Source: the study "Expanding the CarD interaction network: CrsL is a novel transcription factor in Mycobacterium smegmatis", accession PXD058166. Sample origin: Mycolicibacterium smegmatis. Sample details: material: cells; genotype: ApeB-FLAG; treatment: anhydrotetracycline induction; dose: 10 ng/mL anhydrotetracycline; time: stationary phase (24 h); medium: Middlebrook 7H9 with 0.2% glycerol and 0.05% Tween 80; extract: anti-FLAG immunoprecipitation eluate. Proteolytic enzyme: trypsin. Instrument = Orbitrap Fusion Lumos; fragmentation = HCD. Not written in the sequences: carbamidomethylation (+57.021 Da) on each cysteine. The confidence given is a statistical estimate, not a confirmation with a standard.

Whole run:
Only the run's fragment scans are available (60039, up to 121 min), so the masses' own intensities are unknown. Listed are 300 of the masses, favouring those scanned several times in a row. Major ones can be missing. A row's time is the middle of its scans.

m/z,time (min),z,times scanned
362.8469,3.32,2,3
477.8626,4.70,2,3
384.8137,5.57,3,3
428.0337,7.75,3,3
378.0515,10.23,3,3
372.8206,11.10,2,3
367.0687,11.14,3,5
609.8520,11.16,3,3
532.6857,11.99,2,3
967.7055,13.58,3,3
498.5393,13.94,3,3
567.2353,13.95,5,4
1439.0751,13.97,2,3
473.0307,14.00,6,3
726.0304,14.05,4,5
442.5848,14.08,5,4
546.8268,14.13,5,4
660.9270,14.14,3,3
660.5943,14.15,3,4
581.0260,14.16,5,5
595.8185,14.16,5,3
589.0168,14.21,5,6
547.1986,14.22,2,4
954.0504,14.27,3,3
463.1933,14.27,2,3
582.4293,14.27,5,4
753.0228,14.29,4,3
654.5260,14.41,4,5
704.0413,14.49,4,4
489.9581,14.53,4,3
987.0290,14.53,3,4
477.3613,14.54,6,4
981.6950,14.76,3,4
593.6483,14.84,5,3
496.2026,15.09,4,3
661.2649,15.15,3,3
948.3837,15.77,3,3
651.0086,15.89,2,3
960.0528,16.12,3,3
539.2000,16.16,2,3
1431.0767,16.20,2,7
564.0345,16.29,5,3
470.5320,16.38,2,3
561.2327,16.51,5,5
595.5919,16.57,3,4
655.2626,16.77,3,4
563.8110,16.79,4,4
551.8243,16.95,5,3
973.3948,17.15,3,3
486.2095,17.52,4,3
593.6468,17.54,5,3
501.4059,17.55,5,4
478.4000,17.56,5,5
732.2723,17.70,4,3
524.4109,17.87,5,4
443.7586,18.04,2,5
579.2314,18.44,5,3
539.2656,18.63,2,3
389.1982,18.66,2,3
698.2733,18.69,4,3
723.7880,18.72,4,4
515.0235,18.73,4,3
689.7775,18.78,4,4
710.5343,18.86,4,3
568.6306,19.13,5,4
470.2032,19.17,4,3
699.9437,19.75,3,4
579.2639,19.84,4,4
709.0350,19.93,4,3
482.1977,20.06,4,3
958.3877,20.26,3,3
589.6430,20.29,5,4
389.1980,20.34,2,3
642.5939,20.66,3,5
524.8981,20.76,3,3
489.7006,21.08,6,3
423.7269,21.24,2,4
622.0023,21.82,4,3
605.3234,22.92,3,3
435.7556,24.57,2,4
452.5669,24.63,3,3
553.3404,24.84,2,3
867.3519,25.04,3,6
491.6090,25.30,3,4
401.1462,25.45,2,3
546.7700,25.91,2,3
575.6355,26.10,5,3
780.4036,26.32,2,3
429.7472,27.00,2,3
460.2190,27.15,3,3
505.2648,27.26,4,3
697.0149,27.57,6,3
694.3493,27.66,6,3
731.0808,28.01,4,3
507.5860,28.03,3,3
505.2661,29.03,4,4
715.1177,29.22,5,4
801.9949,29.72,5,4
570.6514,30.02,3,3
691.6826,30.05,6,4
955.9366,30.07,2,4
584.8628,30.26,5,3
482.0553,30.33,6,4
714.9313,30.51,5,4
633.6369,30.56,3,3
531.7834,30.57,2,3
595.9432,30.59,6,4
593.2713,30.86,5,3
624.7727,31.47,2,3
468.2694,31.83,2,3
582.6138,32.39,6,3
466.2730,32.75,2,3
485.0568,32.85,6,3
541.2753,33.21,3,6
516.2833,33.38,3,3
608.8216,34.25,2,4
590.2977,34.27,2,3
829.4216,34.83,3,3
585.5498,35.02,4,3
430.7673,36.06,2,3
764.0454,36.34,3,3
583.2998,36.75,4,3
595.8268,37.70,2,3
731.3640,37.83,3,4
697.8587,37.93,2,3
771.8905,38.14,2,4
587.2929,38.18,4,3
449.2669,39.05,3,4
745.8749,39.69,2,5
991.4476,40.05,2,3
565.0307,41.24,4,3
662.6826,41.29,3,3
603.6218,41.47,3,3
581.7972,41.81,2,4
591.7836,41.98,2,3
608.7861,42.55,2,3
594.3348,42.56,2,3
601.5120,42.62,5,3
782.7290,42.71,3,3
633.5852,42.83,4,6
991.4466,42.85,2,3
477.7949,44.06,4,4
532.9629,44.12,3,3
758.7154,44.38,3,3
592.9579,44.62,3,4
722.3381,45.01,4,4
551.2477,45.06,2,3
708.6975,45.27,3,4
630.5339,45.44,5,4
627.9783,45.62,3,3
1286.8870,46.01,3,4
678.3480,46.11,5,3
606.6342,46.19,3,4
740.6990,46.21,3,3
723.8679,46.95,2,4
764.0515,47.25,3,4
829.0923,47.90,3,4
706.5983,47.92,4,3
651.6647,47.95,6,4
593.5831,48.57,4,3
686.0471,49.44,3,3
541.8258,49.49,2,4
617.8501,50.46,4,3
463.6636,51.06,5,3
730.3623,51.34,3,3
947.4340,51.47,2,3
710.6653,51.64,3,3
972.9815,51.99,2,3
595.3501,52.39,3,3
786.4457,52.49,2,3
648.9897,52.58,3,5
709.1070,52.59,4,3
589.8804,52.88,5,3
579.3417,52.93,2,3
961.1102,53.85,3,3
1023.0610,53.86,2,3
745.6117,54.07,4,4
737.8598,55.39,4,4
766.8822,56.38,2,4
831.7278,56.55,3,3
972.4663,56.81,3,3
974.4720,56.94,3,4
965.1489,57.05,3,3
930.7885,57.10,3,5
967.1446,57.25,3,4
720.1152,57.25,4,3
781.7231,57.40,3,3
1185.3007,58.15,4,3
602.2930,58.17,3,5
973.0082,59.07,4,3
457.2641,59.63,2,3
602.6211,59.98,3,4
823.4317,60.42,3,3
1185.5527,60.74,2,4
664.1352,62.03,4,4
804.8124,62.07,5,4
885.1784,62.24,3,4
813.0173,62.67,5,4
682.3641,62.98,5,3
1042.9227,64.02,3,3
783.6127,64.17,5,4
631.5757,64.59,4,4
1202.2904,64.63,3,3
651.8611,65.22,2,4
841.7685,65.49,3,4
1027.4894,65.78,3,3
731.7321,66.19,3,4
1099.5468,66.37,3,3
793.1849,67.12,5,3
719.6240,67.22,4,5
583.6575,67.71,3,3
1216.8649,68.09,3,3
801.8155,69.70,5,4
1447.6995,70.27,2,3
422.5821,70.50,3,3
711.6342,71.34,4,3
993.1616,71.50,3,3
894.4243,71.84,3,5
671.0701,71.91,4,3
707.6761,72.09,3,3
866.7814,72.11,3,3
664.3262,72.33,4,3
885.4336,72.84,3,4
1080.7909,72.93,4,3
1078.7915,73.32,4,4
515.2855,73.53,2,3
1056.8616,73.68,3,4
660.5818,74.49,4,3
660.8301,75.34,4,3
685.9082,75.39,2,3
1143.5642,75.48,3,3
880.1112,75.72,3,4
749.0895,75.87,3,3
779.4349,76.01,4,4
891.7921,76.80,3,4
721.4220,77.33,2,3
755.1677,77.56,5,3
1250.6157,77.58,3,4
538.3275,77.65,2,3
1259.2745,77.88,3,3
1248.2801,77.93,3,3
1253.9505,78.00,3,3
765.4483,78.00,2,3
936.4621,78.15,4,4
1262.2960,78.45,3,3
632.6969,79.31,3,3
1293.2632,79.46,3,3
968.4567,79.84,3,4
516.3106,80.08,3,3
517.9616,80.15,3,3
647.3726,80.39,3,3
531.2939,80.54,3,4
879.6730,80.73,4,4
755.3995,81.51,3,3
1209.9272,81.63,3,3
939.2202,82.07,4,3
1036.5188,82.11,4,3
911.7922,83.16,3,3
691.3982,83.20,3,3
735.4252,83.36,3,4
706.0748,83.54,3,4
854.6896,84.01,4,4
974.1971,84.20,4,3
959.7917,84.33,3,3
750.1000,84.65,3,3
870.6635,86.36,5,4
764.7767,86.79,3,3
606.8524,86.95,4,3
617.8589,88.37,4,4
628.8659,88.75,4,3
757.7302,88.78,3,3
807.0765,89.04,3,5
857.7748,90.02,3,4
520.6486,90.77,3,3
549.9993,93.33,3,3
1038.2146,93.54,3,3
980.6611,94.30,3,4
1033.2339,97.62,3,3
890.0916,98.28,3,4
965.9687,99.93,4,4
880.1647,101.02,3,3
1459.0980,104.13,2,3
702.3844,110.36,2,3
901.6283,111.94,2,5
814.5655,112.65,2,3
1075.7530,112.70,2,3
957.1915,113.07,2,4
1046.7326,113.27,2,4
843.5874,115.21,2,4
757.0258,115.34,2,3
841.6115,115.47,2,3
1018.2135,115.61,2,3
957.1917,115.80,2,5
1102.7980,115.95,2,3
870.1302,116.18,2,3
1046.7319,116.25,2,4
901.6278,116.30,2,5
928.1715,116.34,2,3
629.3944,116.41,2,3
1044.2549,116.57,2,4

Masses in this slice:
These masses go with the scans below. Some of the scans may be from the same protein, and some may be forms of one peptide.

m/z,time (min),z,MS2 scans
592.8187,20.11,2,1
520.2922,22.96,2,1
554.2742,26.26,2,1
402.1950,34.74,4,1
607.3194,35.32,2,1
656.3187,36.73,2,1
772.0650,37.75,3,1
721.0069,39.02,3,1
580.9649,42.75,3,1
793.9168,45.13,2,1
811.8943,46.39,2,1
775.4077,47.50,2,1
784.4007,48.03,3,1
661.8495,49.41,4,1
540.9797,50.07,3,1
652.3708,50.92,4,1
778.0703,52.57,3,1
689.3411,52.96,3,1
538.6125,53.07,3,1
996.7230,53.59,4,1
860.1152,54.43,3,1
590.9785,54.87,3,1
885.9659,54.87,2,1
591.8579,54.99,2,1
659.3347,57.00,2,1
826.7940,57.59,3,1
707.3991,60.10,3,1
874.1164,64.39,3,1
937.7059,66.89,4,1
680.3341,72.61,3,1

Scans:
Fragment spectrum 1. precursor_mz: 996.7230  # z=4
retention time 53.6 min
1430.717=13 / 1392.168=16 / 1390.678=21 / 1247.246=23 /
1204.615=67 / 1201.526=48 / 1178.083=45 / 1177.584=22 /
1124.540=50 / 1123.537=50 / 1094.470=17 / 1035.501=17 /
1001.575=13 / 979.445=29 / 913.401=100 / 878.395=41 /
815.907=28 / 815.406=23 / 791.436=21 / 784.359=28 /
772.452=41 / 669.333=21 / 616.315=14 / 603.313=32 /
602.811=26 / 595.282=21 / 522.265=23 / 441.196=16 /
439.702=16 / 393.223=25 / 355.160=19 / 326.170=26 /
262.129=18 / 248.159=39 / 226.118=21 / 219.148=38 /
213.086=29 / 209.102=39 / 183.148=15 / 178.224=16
Candidate sequences:
* FVDDVCATHGVPDIVVNNAGIGHAGNFLDTPADQYER: 0.60
* another sequence or form: 0.40
Source protein: Short-chain dehydrogenase/reductase SDR (ephD, I7G4S9), if the peptide is right
Fragment ions:
219.148: a2
439.702: y7++
595.282: y4
878.395: y7
979.445: y8
1094.470: y9
1201.526: b11
1392.168: y26++
Likely co-fragmented peptide: HAAIEFDEPIPSATALHLPLDDPQEAPDGYPIKADTK, charge 4, m/z 996.50; its peaks: b2 209.102, y2 248.159, b4 393.223, b5 522.265, b6 669.333, y7 772.452, b7 784.359, b8 913.401, b10 1123.537, y11 1204.615

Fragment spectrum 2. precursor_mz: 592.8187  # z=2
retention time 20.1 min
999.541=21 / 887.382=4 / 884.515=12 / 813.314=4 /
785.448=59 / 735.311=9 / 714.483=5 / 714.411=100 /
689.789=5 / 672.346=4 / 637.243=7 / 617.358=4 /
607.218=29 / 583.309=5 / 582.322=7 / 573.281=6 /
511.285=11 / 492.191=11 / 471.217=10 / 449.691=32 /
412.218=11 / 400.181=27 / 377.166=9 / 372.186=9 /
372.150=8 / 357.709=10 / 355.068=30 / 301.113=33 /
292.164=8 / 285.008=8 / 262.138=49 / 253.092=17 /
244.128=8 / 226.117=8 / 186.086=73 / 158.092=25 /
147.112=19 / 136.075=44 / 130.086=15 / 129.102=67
Candidate sequences:
* NADVAPGSAVVGK: 0.99
Source protein: Non-ribosomal peptide synthase (MSMEI_5978, I7GFG5)
Fragment ions:
129.102: y1-H2O
130.086: y1-NH3
147.112: y1
158.092: a2
186.086: b2
226.117: internal APG
301.113: b3
357.709: y8++
372.186: a4
400.181: b4
412.218: internal PGSAV
471.217: b5
511.285: internal PGSAVV
617.358: y7
714.411: y8
785.448: y9
884.515: y10
999.541: y11

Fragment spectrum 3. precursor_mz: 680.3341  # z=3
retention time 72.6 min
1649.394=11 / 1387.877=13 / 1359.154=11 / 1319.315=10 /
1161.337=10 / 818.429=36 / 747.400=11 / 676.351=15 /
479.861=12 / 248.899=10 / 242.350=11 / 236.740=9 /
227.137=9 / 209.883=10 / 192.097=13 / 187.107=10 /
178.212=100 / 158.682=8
Candidate sequences:
* NEVSDTFVETVAAPWFAR: 0.60
* another sequence or form: 0.40
Source protein: Non-ribosomal peptide synthase (MSMEI_5978, I7GFG5), if the peptide is right
Fragment ions:
676.351: y5
747.400: y6
818.429: y7

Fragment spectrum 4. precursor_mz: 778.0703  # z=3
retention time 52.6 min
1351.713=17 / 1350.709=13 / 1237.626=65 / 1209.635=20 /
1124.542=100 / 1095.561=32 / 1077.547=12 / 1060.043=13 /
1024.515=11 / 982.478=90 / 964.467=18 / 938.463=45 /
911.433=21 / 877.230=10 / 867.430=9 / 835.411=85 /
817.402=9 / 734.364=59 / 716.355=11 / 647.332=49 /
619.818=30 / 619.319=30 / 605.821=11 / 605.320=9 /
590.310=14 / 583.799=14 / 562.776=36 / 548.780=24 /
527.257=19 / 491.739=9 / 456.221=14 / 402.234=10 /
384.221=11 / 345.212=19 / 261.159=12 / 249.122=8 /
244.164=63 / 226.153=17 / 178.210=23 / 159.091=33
Candidate sequences:
* AAAPLGRDDAWIIFTSGSTGTPK: 0.99
Source protein: Non-ribosomal peptide synthase (MSMEI_5978, I7GFG5)
Fragment ions:
159.091: imm(W)
226.153: y2-H2O
244.164: y2
249.122: internal FT
261.159: internal IF
345.212: y3
384.221: y4-H2O
402.234: y4
491.739: y10++
562.776: b11++
590.310: y6
619.319: b12++
619.818: b12++ 13C
647.332: y7
716.355: y8-H2O
734.364: y8
817.402: y9-H2O
835.411: y9
867.430: b9
938.463: b10
964.467: y10-H2O
982.478: y10
1060.043: y20++
1077.547: y11-H2O
1095.561: y11
1124.542: b11
1209.635: a12
1237.626: b12
1350.709: b13
1351.713: b13 13C

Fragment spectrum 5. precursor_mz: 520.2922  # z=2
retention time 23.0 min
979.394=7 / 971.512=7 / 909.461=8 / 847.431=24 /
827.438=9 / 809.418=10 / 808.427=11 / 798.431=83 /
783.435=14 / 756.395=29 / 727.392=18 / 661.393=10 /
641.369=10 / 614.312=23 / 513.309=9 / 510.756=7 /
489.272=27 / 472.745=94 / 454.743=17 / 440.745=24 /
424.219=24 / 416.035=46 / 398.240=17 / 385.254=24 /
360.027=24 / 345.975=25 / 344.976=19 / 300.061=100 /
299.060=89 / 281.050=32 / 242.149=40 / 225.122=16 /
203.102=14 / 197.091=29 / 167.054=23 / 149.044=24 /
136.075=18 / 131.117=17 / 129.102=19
Candidate sequences:
* LQAIDTPGPK: 0.90
Source protein: Short-chain dehydrogenase/reductase SDR (ephD, I7G4S9)
Fragment ions:
129.102: y1-H2O
225.122: b2-NH3
242.149: b2
398.240: y4
454.743: y9-H2O++
614.312: y6
727.392: y7
798.431: y8
909.461: y9-NH3

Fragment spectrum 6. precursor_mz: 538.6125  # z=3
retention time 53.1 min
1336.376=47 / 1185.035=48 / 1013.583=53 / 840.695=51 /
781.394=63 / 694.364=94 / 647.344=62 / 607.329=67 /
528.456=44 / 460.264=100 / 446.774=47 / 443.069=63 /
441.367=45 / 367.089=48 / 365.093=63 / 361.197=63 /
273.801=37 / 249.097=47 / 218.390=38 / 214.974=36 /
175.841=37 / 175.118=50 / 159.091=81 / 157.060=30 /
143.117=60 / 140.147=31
Candidate sequences:
* AVEHPLWSSFVWR: 0.99
Source protein: Non-ribosomal peptide synthase (MSMEI_5978, I7GFG5)
Fragment ions:
143.117: a2
159.091: imm(W)
175.118: y1
361.197: y2
460.264: y3
607.329: y4
647.344: b6
694.364: y5
781.394: y6

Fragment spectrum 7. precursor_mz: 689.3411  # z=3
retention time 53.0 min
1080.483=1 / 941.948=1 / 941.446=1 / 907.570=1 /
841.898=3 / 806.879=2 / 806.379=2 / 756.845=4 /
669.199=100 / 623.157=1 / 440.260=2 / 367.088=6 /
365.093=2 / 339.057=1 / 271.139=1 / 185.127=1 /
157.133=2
Candidate sequences:
* AIAQAVGEFVDHMEGAPPAR: 0.90
Source protein: Short-chain dehydrogenase/reductase SDR (ephD, I7G4S9)
Fragment ions:
157.133: a2
185.127: b2
440.260: y4
756.845: y14++
806.379: y15++
806.879: y15++ 13C
841.898: y16++
941.446: y18++
941.948: y18++ 13C
1080.483: y10

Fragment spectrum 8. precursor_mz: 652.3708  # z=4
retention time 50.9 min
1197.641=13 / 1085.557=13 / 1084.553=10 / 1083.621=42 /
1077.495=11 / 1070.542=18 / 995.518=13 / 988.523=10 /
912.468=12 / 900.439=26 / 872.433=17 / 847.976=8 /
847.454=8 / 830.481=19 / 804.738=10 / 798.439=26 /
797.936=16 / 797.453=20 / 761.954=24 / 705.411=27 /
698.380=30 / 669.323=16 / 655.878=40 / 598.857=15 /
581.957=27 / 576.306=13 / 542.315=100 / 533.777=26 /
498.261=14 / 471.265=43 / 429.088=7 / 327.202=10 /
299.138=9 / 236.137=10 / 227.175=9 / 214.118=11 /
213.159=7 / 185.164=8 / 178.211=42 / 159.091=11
Candidate sequences:
* RIELGEVDTALVNLPGVSAGAAAVRK: 0.90
Source protein: Non-ribosomal peptide synthase (MSMEI_5978, I7GFG5)
Fragment ions:
185.164: internal LV-CO
213.159: internal LV
214.118: internal VN
327.202: internal LVN
498.261: b9-H2O++
533.777: b10-H2O++
542.315: y12++
598.857: y13++
655.878: y14++
698.380: b6
705.411: y15++
761.954: y16++
797.453: b7
830.481: y9
912.468: b8
995.518: b9-H2O
1083.621: y12
1084.553: b10
1085.557: b10 13C
1197.641: b11

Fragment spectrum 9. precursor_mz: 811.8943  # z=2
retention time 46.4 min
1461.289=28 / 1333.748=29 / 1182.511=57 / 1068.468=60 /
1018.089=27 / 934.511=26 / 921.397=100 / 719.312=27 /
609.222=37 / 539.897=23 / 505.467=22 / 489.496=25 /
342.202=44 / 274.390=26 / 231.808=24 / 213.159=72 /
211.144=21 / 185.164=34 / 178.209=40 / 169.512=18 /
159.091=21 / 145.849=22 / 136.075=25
Candidate sequences:
* VLEVNFGGVVNCCR: 0.90
Source protein: Short-chain dehydrogenase/reductase SDR (ephD, I7G4S9)
Fragment ions:
185.164: a2
213.159: b2
342.202: b3
609.222: y4
921.397: y8
1068.468: y9
1182.511: y10

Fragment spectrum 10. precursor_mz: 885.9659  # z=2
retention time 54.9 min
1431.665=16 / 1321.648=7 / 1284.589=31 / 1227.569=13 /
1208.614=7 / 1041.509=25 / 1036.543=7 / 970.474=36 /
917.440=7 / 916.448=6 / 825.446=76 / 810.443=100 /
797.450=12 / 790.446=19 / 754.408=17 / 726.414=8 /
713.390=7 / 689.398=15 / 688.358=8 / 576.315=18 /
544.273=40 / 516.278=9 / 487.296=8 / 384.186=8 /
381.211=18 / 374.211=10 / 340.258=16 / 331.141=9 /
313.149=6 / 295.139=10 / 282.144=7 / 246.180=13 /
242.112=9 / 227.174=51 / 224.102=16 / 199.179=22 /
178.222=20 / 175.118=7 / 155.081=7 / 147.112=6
Candidate sequences:
* LLIFGGEACPPELAQR: 0.99
Source protein: Non-ribosomal peptide synthase (MSMEI_5978, I7GFG5)
Fragment ions:
175.118: y1
199.179: a2
227.174: b2
340.258: b3
374.211: y3
487.296: y4
713.390: y6
810.443: y7
970.474: y8
1041.509: y9
1227.569: y11
1284.589: y12
1431.665: y13

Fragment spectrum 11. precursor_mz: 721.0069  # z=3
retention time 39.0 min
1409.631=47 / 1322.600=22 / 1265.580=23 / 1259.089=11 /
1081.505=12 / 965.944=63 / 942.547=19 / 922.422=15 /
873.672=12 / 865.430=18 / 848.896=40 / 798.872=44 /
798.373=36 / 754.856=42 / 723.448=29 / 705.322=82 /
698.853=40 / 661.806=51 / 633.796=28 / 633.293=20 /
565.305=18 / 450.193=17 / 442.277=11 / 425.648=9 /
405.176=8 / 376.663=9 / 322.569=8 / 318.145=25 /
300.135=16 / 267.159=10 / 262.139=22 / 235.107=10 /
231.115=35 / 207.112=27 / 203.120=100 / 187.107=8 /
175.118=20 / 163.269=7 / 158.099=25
Candidate sequences:
* MVSFTSVSGPSTDHYGAYVR: 0.99
Source protein: Short-chain dehydrogenase/reductase SDR (ephD, I7G4S9)
Fragment ions:
175.118: y1
187.107: internal VS
203.120: a2
207.112: internal SF-CO
231.115: b2
235.107: internal SF
300.135: b3-H2O
318.145: b3
565.305: y5
633.293: y11++
633.796: y11++ 13C
661.806: y12++
705.322: y13++
754.856: y14++
798.373: y15++
798.872: y15++ 13C
848.896: y16++
865.430: y7
922.422: y17++
965.944: y18++
1081.505: y9
1265.580: y11
1322.600: y12
1409.631: y13

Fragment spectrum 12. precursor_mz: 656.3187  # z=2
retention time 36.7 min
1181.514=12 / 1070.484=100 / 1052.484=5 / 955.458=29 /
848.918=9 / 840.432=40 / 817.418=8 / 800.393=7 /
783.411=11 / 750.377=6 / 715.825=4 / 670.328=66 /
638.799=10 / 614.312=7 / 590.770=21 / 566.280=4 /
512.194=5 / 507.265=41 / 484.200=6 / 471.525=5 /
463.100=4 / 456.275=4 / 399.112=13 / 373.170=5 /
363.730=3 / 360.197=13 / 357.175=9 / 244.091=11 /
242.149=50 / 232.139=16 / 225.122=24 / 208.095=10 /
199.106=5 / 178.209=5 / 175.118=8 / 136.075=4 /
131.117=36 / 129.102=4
Candidate sequences:
* LQDDGLYFQGR: 0.99
Source protein: Non-ribosomal peptide synthase (MSMEI_5978, I7GFG5)
Fragment ions:
136.075: imm(Y)
175.118: y1
225.122: b2-NH3
232.139: y2
242.149: b2
244.091: internal QD
357.175: b3
360.197: y3
507.265: y4
512.194: b5-NH3
590.770: y10-H2O++
670.328: y5
783.411: y6
840.432: y7
955.458: y8
1052.484: y9-H2O
1070.484: y9
1181.514: y10-NH3

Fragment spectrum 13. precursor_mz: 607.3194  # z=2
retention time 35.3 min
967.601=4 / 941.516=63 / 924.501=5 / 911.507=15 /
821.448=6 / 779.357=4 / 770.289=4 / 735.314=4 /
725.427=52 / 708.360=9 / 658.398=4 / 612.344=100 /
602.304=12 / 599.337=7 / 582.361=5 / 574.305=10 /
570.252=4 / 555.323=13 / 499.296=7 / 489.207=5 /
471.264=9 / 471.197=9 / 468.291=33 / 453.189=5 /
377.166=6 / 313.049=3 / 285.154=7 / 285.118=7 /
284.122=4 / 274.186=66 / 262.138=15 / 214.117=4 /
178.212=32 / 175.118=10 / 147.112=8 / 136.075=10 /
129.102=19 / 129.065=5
Candidate sequences:
* AGSSWLGSPPVR: 0.99
Source protein: Non-ribosomal peptide synthase (MSMEI_5978, I7GFG5)
Fragment ions:
129.065: b2
175.118: y1
274.186: y2
285.118: b4-H2O
468.291: y4
471.197: b5-H2O
489.207: b5
555.323: y5
612.344: y6
725.427: y7
911.507: y8

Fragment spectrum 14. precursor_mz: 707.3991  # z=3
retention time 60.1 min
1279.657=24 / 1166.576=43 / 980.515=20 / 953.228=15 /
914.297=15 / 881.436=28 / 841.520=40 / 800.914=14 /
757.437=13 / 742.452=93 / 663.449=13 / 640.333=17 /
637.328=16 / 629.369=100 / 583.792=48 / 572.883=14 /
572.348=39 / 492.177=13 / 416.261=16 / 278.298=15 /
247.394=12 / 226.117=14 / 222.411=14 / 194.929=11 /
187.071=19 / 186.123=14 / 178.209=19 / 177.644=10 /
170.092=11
Candidate sequences:
* DGRPVAVGEVGELVIGGVGLAR: 0.90
Source protein: Non-ribosomal peptide synthase (MSMEI_5978, I7GFG5)
Fragment ions:
187.071: internal GE
416.261: y4
572.348: y6
583.792: b12++
629.369: y7
640.333: b13++
742.452: y8
841.520: y9
881.436: b9
980.515: b10
1166.576: b12
1279.657: b13

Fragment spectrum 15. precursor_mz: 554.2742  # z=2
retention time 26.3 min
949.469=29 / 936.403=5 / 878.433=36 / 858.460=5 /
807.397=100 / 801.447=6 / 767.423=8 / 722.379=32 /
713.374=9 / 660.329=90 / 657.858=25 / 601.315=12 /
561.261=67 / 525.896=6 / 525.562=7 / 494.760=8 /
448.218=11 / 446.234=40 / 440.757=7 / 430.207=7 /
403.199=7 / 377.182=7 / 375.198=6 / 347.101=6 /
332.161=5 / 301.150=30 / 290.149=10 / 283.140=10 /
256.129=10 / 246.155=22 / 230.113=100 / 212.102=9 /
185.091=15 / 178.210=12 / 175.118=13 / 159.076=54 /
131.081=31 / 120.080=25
Candidate sequences:
* SAAAFVDAEAR: 0.99
Source protein: Non-ribosomal peptide synthase (MSMEI_5978, I7GFG5)
Fragment ions:
120.080: imm(F)
131.081: a2
159.076: b2
175.118: y1
212.102: b3-H2O
230.113: b3
246.155: y2
283.140: b4-H2O
290.149: internal AAF
301.150: b4
375.198: y3
430.207: b5-H2O
446.234: y4
448.218: b5
561.261: y5
660.329: y6
807.397: y7
878.433: y8
949.469: y9

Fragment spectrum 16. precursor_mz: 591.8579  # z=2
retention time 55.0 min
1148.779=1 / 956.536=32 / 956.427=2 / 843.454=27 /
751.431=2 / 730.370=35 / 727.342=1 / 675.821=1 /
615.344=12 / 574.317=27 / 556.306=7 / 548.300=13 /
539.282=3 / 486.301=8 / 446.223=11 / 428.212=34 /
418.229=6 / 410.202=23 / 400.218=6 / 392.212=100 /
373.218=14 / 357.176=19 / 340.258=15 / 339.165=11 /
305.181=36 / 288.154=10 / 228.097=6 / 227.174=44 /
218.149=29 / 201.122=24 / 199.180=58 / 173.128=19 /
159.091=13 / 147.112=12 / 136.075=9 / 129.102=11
Candidate sequences:
* LILLDELPTR: 0.99
Source protein: Non-ribosomal peptide synthase (MSMEI_5978, I7GFG5)
Fragment ions:
199.180: a2
227.174: b2
340.258: b3
357.176: y6-NH3++
373.218: y3
486.301: y4
615.344: y5
730.370: y6
843.454: y7
956.536: y8

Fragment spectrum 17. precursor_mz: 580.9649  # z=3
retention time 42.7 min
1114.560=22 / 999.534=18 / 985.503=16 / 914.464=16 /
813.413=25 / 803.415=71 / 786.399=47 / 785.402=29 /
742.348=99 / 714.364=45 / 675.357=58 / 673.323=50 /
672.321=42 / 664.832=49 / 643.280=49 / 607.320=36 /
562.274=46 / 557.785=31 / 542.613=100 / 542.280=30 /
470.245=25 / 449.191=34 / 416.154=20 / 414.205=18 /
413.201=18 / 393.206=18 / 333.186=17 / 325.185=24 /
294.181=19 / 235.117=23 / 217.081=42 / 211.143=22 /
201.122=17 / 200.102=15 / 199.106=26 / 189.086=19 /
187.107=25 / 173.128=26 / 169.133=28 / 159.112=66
Candidate sequences:
* DHYVQVPVQLICNR: 0.99
Source protein: Short-chain dehydrogenase/reductase SDR (ephD, I7G4S9)
Fragment ions:
325.185: internal QVP
416.154: b3
449.191: y3
562.274: y4
643.280: b5
675.357: y5
742.348: b6
803.415: y6
999.534: y8

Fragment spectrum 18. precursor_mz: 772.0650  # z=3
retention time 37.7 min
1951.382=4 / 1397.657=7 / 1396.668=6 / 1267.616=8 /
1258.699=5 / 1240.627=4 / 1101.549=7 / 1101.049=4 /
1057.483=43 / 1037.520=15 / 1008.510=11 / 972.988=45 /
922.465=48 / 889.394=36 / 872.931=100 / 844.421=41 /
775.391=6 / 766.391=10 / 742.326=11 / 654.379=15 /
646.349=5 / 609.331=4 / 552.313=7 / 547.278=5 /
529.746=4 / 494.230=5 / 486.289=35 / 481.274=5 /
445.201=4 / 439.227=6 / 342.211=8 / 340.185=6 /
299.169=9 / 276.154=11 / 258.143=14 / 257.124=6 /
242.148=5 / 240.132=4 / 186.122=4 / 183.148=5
Candidate sequences:
* LGAGATVGPGSLVMRGDEVPSSTR: 0.90
Source protein: Non-ribosomal peptide synthase (MSMEI_5978, I7GFG5)
Fragment ions:
240.132: internal TVG-H2O
242.148: b3
257.124: internal GAGA
258.143: internal TVG
299.169: b4
547.278: y5
552.313: b7-H2O
609.331: b8-H2O
646.349: y6
766.391: precursor-NH3+++
775.391: y7
844.421: y16++
872.931: y17++
922.465: y18++
972.988: y19++
1008.510: y20++
1101.049: y23++
1101.549: y23++ 13C

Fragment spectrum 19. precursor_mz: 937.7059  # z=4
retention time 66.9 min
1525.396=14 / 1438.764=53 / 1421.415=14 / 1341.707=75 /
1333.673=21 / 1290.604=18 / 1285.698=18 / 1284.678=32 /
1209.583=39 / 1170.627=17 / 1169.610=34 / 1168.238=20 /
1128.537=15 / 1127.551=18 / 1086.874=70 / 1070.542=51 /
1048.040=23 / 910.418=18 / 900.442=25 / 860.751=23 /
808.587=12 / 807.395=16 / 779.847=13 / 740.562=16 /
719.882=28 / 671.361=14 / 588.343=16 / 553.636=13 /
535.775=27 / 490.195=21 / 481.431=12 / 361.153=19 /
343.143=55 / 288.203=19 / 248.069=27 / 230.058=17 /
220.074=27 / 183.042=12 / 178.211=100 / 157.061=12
Candidate sequences:
* CSIEPEVDLSGHWIDGDLFHVGPITVGNDATIGAR: 0.60
* another sequence or form: 0.40
Source protein: Non-ribosomal peptide synthase (MSMEI_5978, I7GFG5), if the peptide is right
Fragment ions:
220.074: a2
230.058: b2-H2O
248.069: b2
343.143: b3-H2O
361.153: b3
490.195: b4
588.343: y6
671.361: y14++
1086.874: y31+++
1284.678: y13
1341.707: y14

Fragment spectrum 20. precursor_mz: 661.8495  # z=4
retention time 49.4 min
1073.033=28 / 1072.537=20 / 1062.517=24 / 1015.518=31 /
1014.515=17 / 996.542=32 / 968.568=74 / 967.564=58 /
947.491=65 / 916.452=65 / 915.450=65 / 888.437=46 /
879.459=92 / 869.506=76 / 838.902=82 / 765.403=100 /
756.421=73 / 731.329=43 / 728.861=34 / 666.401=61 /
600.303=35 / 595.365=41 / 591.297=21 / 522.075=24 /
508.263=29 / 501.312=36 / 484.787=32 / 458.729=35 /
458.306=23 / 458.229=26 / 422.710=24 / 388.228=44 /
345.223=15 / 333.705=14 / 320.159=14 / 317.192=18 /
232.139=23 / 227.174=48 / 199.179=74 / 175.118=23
Candidate sequences:
* KTASGTPLLVGYVASHDPSFDLAAAR: 0.90
Source protein: Non-ribosomal peptide synthase (MSMEI_5978, I7GFG5)
Fragment ions:
175.118: y1
199.179: internal LL-CO
227.174: internal LL
317.192: y3
320.159: internal VGY
388.228: y4
484.787: b10++
501.312: y5
728.861: y14++
756.421: b8
838.902: y16++
869.506: b9
888.437: y17++
947.491: y9
968.568: b10
1062.517: y10
1072.537: b21++
1073.033: b21++ 13C
Likely co-fragmented peptide: RTAEDTGLAVTTVAHLLGR, charge 3, m/z 661.03; its peaks: y2 232.139, y3 345.223, y4 458.306, y5 595.365, y6 666.401, b7 731.329, b9 915.450, y9 967.564, b10 1014.515

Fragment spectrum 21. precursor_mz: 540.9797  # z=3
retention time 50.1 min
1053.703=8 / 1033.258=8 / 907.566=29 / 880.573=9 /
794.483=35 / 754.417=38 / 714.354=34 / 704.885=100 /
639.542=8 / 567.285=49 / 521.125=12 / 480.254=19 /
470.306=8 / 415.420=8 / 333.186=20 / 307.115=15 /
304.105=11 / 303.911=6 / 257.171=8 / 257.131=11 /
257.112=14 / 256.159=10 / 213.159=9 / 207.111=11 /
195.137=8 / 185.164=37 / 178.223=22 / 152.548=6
Candidate sequences:
* IVTRPLGGLFSFGTR: 0.99
Source protein: ER-bound oxygenase mpaB/mpaB'/Rubber oxygenase catalytic domain-containing protein (MSMEI_6539, I7FNW0)
Fragment ions:
185.164: a2
213.159: b2
333.186: y3
470.306: b4
480.254: y4
567.285: y5
704.885: y13++
714.354: y6
754.417: y14++
794.483: b8
907.566: b9

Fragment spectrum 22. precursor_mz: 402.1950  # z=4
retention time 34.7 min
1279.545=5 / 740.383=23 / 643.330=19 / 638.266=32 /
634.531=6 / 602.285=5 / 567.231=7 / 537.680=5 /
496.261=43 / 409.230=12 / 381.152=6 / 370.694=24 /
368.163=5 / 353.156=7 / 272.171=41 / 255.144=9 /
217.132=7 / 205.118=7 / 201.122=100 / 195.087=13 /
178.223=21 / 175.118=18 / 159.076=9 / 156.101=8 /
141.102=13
Candidate sequences:
* DLDAGHWAPFSHPR: 0.90
Source protein: Short-chain dehydrogenase/reductase SDR (ephD, I7G4S9)
Fragment ions:
175.118: y1
195.087: internal GH
201.122: a2
205.118: y3++
255.144: y2-NH3
272.171: y2
370.694: y6++
381.152: internal DAGH
409.230: y3
496.261: y4
643.330: y5
740.383: y6

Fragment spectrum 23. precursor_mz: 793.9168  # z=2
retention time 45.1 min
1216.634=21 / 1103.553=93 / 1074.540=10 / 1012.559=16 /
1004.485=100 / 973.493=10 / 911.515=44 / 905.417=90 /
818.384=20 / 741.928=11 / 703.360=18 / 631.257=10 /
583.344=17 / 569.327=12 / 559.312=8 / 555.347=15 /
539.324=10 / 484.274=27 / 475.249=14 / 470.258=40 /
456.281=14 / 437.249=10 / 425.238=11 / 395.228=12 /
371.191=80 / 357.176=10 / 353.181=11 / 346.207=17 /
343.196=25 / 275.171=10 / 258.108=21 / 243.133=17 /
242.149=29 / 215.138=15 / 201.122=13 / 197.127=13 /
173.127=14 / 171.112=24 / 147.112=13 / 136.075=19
Candidate sequences:
* LGAEIVVSDIDEAGAK: 0.99
Source protein: Short-chain dehydrogenase/reductase SDR (ephD, I7G4S9)
Fragment ions:
147.112: y1
171.112: b2
201.122: y2-NH3
215.138: internal EI-CO
242.149: b3
243.133: internal EI
258.108: internal GAE
275.171: y3
343.196: a4
346.207: y4
353.181: b4-H2O
371.191: b4
456.281: a5
475.249: y5
484.274: b5
555.347: a6
583.344: b6
703.360: y7
818.384: y8
905.417: y9
1004.485: y10
1103.553: y11
1216.634: y12

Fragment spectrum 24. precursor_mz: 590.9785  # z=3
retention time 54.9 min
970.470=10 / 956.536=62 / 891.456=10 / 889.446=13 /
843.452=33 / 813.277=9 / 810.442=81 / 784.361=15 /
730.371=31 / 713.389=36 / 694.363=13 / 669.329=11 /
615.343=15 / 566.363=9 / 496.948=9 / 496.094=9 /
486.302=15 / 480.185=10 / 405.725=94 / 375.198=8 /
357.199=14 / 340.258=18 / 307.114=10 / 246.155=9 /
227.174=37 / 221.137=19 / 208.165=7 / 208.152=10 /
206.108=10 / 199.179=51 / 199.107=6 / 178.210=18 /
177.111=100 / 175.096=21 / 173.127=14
The same neutral mass as scan 10, in a different charge state and at about the same time. Shared peaks include scan 10's b2, b3, y6, y7 and y8.
Candidate sequences:
* LLIFGGEACPPELAQR: 0.90
Source protein: Non-ribosomal peptide synthase (MSMEI_5978, I7GFG5)
Fragment ions:
199.179: a2
227.174: b2
340.258: b3
357.199: y6++
375.198: internal IFGG
405.725: y7++
713.389: y6
810.442: y7
970.470: y8
Likely co-fragmented peptide: LILLDELPTR, charge 2, m/z 591.86; its peaks: y4 486.302, y5 615.343, y6 730.371, y7 843.452, y8 956.536

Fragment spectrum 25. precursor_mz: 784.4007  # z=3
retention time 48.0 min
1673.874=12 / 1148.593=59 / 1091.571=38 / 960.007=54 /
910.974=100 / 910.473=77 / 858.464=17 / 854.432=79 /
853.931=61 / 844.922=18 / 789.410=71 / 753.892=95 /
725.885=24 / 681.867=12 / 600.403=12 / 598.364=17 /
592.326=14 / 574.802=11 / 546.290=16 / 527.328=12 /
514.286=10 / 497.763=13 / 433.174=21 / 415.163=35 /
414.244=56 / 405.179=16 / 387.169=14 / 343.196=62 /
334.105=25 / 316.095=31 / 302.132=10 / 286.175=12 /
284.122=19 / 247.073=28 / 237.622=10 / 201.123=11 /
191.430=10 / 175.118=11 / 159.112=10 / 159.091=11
Candidate sequences:
* MDSVVLEAGSTLGPHCVALPAAR: 0.99
Source protein: Non-ribosomal peptide synthase (MSMEI_5978, I7GFG5)
Fragment ions:
175.118: y1
247.073: b2
284.122: internal DSV-H2O
286.175: internal SVV
302.132: internal DSV
316.095: b3-H2O
334.105: b3
405.179: a4
414.244: y4
415.163: b4-H2O
433.174: b4
497.763: y9++
527.328: y5
546.290: y10++
574.802: y11++
598.364: y6
681.867: y13++
753.892: y15++
789.410: y16++
844.922: y17-H2O++
853.931: y17++
854.432: y17++ 13C
910.473: y18++
910.974: y18++ 13C
960.007: y19++
1091.571: y10
1148.593: y11

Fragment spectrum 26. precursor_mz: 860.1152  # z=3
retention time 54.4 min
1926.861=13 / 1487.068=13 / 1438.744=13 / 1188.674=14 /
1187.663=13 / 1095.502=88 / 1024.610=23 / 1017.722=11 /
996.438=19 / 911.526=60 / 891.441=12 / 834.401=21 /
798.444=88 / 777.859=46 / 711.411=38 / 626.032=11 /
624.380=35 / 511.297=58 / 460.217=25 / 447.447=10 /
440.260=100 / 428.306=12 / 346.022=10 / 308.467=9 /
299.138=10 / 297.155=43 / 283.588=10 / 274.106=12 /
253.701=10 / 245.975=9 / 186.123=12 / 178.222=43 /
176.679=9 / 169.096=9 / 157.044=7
Candidate sequences:
* TATDDAVGGHAVPAQYLLSSLAPAPR: 0.90
Source protein: Non-ribosomal peptide synthase (MSMEI_5978, I7GFG5)
Fragment ions:
169.096: internal PA
297.155: internal PAQ
440.260: y4
460.217: internal PAQY
511.297: y5
624.380: y6
711.411: y7
777.859: b16++
798.444: y8
834.401: b17++
911.526: y9
996.438: b11
1024.610: y10
1095.502: b12
1187.663: y11
1188.674: y11 13C

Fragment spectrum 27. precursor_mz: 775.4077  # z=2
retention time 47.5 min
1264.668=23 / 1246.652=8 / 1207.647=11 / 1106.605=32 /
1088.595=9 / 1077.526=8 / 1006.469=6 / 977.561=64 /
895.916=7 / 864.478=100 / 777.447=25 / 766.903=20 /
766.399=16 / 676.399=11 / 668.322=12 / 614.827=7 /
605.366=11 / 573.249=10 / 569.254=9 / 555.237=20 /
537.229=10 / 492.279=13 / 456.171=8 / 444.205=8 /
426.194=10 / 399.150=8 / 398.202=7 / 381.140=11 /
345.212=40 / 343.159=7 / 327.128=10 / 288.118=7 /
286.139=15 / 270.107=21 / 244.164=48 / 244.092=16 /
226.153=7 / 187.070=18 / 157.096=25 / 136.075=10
Candidate sequences:
* VGEGTEISTALFTPK: 0.99
Source protein: Non-ribosomal peptide synthase (MSMEI_5978, I7GFG5)
Fragment ions:
157.096: b2
187.070: internal GE
226.153: y2-H2O
244.092: internal GEG
244.164: y2
270.107: internal EGT-H2O
286.139: b3
288.118: internal EGT
343.159: b4
345.212: y3
426.194: b5-H2O
444.205: b5
492.279: y4
555.237: b6-H2O
573.249: b6
605.366: y5
668.322: b7-H2O
676.399: y6
766.399: precursor-H2O++
766.903: precursor-H2O++ 13C
777.447: y7
864.478: y8
977.561: y9
1088.595: y10-H2O
1106.605: y10
1207.647: y11
1246.652: y12-H2O
1264.668: y12

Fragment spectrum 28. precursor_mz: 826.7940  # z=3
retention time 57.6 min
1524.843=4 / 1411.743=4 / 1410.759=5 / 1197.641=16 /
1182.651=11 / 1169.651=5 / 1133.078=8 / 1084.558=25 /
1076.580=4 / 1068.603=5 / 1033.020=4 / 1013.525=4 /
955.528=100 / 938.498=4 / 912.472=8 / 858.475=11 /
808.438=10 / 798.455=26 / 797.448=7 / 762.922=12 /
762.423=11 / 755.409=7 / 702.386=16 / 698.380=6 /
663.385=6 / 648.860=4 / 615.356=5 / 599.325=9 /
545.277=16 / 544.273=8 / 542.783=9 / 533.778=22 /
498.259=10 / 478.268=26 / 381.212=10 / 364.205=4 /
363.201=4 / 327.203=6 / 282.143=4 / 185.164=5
Relative to scan 8, this peptide measures about 128.09 Da lighter. Recurring here: scan 8's b6, b7, b8, b10 and b11. Moved by the same mass, divided by the ion's charge: scan 8's y9 to 702.386 (y8 here), y12 to 955.528 (y11 here), y12++ to 478.268 (y11++ here).
Candidate sequences:
* RIELGEVDTALVNLPGVSAGAAAVR: 0.99
Source protein: Non-ribosomal peptide synthase (MSMEI_5978, I7GFG5)
Fragment ions:
327.203: internal LVN
478.268: y11++
498.259: b9-H2O++
533.778: b10-H2O++
542.783: b10++
599.325: b11++
615.356: y7
648.860: b12++
698.380: b6
702.386: y8
762.423: b14++
762.922: b14++ 13C
797.448: b7
858.475: y10
912.472: b8
938.498: y11-NH3
955.528: y11
1013.525: b9
1068.603: y12
1084.558: b10
1169.651: a11
1182.651: y13
1197.641: b11
1410.759: b13

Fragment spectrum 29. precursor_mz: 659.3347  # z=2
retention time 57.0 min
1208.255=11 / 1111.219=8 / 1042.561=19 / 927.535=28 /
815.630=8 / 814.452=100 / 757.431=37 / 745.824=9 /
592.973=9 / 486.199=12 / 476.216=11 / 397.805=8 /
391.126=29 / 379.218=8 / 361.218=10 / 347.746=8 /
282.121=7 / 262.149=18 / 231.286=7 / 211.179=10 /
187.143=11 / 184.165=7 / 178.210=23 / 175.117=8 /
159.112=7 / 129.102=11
Candidate sequences:
* SGMDLGPWLVSR: 0.99
Source protein: Non-ribosomal peptide synthase (MSMEI_5978, I7GFG5)
Fragment ions:
175.117: y1
262.149: y2
361.218: y3
379.218: y6++
391.126: b4
486.199: b5-H2O
757.431: y6
814.452: y7
927.535: y8
1042.561: y9

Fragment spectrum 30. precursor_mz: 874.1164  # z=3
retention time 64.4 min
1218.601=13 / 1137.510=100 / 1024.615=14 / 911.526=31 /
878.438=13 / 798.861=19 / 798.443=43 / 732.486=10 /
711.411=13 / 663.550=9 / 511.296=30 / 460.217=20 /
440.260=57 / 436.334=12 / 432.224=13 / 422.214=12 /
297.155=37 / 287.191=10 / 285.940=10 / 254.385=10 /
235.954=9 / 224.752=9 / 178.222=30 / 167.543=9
Relative to scan 26, this peptide measures about 42.00 Da heavier. The peaks in common include that scan's y4, y5, y7, y8, y9 and y10. Moved by the same mass, divided by the ion's charge: that scan's b12 to 1137.510, b16++ to 798.861.
Candidate sequences:
* (ac)-TATDDAVGGHAVPAQYLLSSLAPAPR: 0.90
Source protein: Non-ribosomal peptide synthase (MSMEI_5978, I7GFG5)
Fragment ions:
297.155: internal PAQ
440.260: y4
460.217: internal PAQY
511.296: y5
711.411: y7
798.443: y8
798.861: b16++
911.526: y9
1024.615: y10
1137.510: b12

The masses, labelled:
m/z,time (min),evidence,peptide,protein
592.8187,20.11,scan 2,NADVAPGSAVVGK,Non-ribosomal peptide synthase (I7GFG5)
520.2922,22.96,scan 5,LQAIDTPGPK,ephD
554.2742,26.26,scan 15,SAAAFVDAEAR,Non-ribosomal peptide synthase (I7GFG5)
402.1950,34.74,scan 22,DLDAGHWAPFSHPR,ephD
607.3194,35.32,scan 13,AGSSWLGSPPVR,Non-ribosomal peptide synthase (I7GFG5)
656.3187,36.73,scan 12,LQDDGLYFQGR,Non-ribosomal peptide synthase (I7GFG5)
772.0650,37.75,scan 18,LGAGATVGPGSLVMRGDEVPSSTR,Non-ribosomal peptide synthase (I7GFG5)
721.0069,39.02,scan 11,MVSFTSVSGPSTDHYGAYVR,ephD
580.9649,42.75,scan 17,DHYVQVPVQLICNR,ephD
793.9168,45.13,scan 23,LGAEIVVSDIDEAGAK,ephD
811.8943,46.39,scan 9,VLEVNFGGVVNCCR,ephD
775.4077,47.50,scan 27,VGEGTEISTALFTPK,Non-ribosomal peptide synthase (I7GFG5)
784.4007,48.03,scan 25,MDSVVLEAGSTLGPHCVALPAAR,Non-ribosomal peptide synthase (I7GFG5)
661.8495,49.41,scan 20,KTASGTPLLVGYVASHDPSFDLAAAR,Non-ribosomal peptide synthase (I7GFG5)
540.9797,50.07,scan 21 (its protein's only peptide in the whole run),IVTRPLGGLFSFGTR,ER-bound oxygenase mpaB/mpaB'/Rubber oxygenase catalytic domain-containing protein (I7FNW0) (rests on one peptide)
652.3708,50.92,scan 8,RIELGEVDTALVNLPGVSAGAAAVRK,Non-ribosomal peptide synthase (I7GFG5)
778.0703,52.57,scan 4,AAAPLGRDDAWIIFTSGSTGTPK,Non-ribosomal peptide synthase (I7GFG5)
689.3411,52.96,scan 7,AIAQAVGEFVDHMEGAPPAR,ephD
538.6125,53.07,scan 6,AVEHPLWSSFVWR,Non-ribosomal peptide synthase (I7GFG5)
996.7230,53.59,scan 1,FVDDVCATHGVPDIVVNNAGIGHAGNFLDTPADQYER (uncertain),"ephD, if the peptide is right"
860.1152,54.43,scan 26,TATDDAVGGHAVPAQYLLSSLAPAPR,Non-ribosomal peptide synthase (I7GFG5)
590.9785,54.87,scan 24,LLIFGGEACPPELAQR,Non-ribosomal peptide synthase (I7GFG5)
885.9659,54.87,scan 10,LLIFGGEACPPELAQR,Non-ribosomal peptide synthase (I7GFG5)
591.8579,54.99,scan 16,LILLDELPTR,Non-ribosomal peptide synthase (I7GFG5)
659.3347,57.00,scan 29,SGMDLGPWLVSR,Non-ribosomal peptide synthase (I7GFG5)
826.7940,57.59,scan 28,RIELGEVDTALVNLPGVSAGAAAVR,Non-ribosomal peptide synthase (I7GFG5)
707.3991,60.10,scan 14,DGRPVAVGEVGELVIGGVGLAR,Non-ribosomal peptide synthase (I7GFG5)
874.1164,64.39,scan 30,(ac)-TATDDAVGGHAVPAQYLLSSLAPAPR,Non-ribosomal peptide synthase (I7GFG5)
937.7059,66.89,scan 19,CSIEPEVDLSGHWIDGDLFHVGPITVGNDATIGAR (uncertain),"Non-ribosomal peptide synthase (I7GFG5), if the peptide is right"
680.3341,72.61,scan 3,NEVSDTFVETVAAPWFAR (uncertain),"Non-ribosomal peptide synthase (I7GFG5), if the peptide is right"

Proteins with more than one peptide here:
- Scans 2, 4, 6, 8, 10, 12, 13, 14, 15, 16, 18, 20, 24, 25, 26, 27, 28, 29 and 30: 17 peptides of Non-ribosomal peptide synthase (MSMEI_5978, I7GFG5). These scans cover residues 2-27, 147-169, 177-187, 236-247, 272-287, 336-357, 388-398, 409-459, 474-483, 787-799, 954-968, 1037-1048, 1141-1153 and 1233-1279 of its 1311 residues. Scans 3 and 19 may belong here too.
- Scans 5, 7, 9, 11, 17, 22 and 23: 7 peptides of Short-chain dehydrogenase/reductase SDR (ephD, I7G4S9). These scans cover residues 119-138, 184-193, 224-237, 261-294, 333-348 and 414-427 of its 578 residues. Scan 1 may belong here too.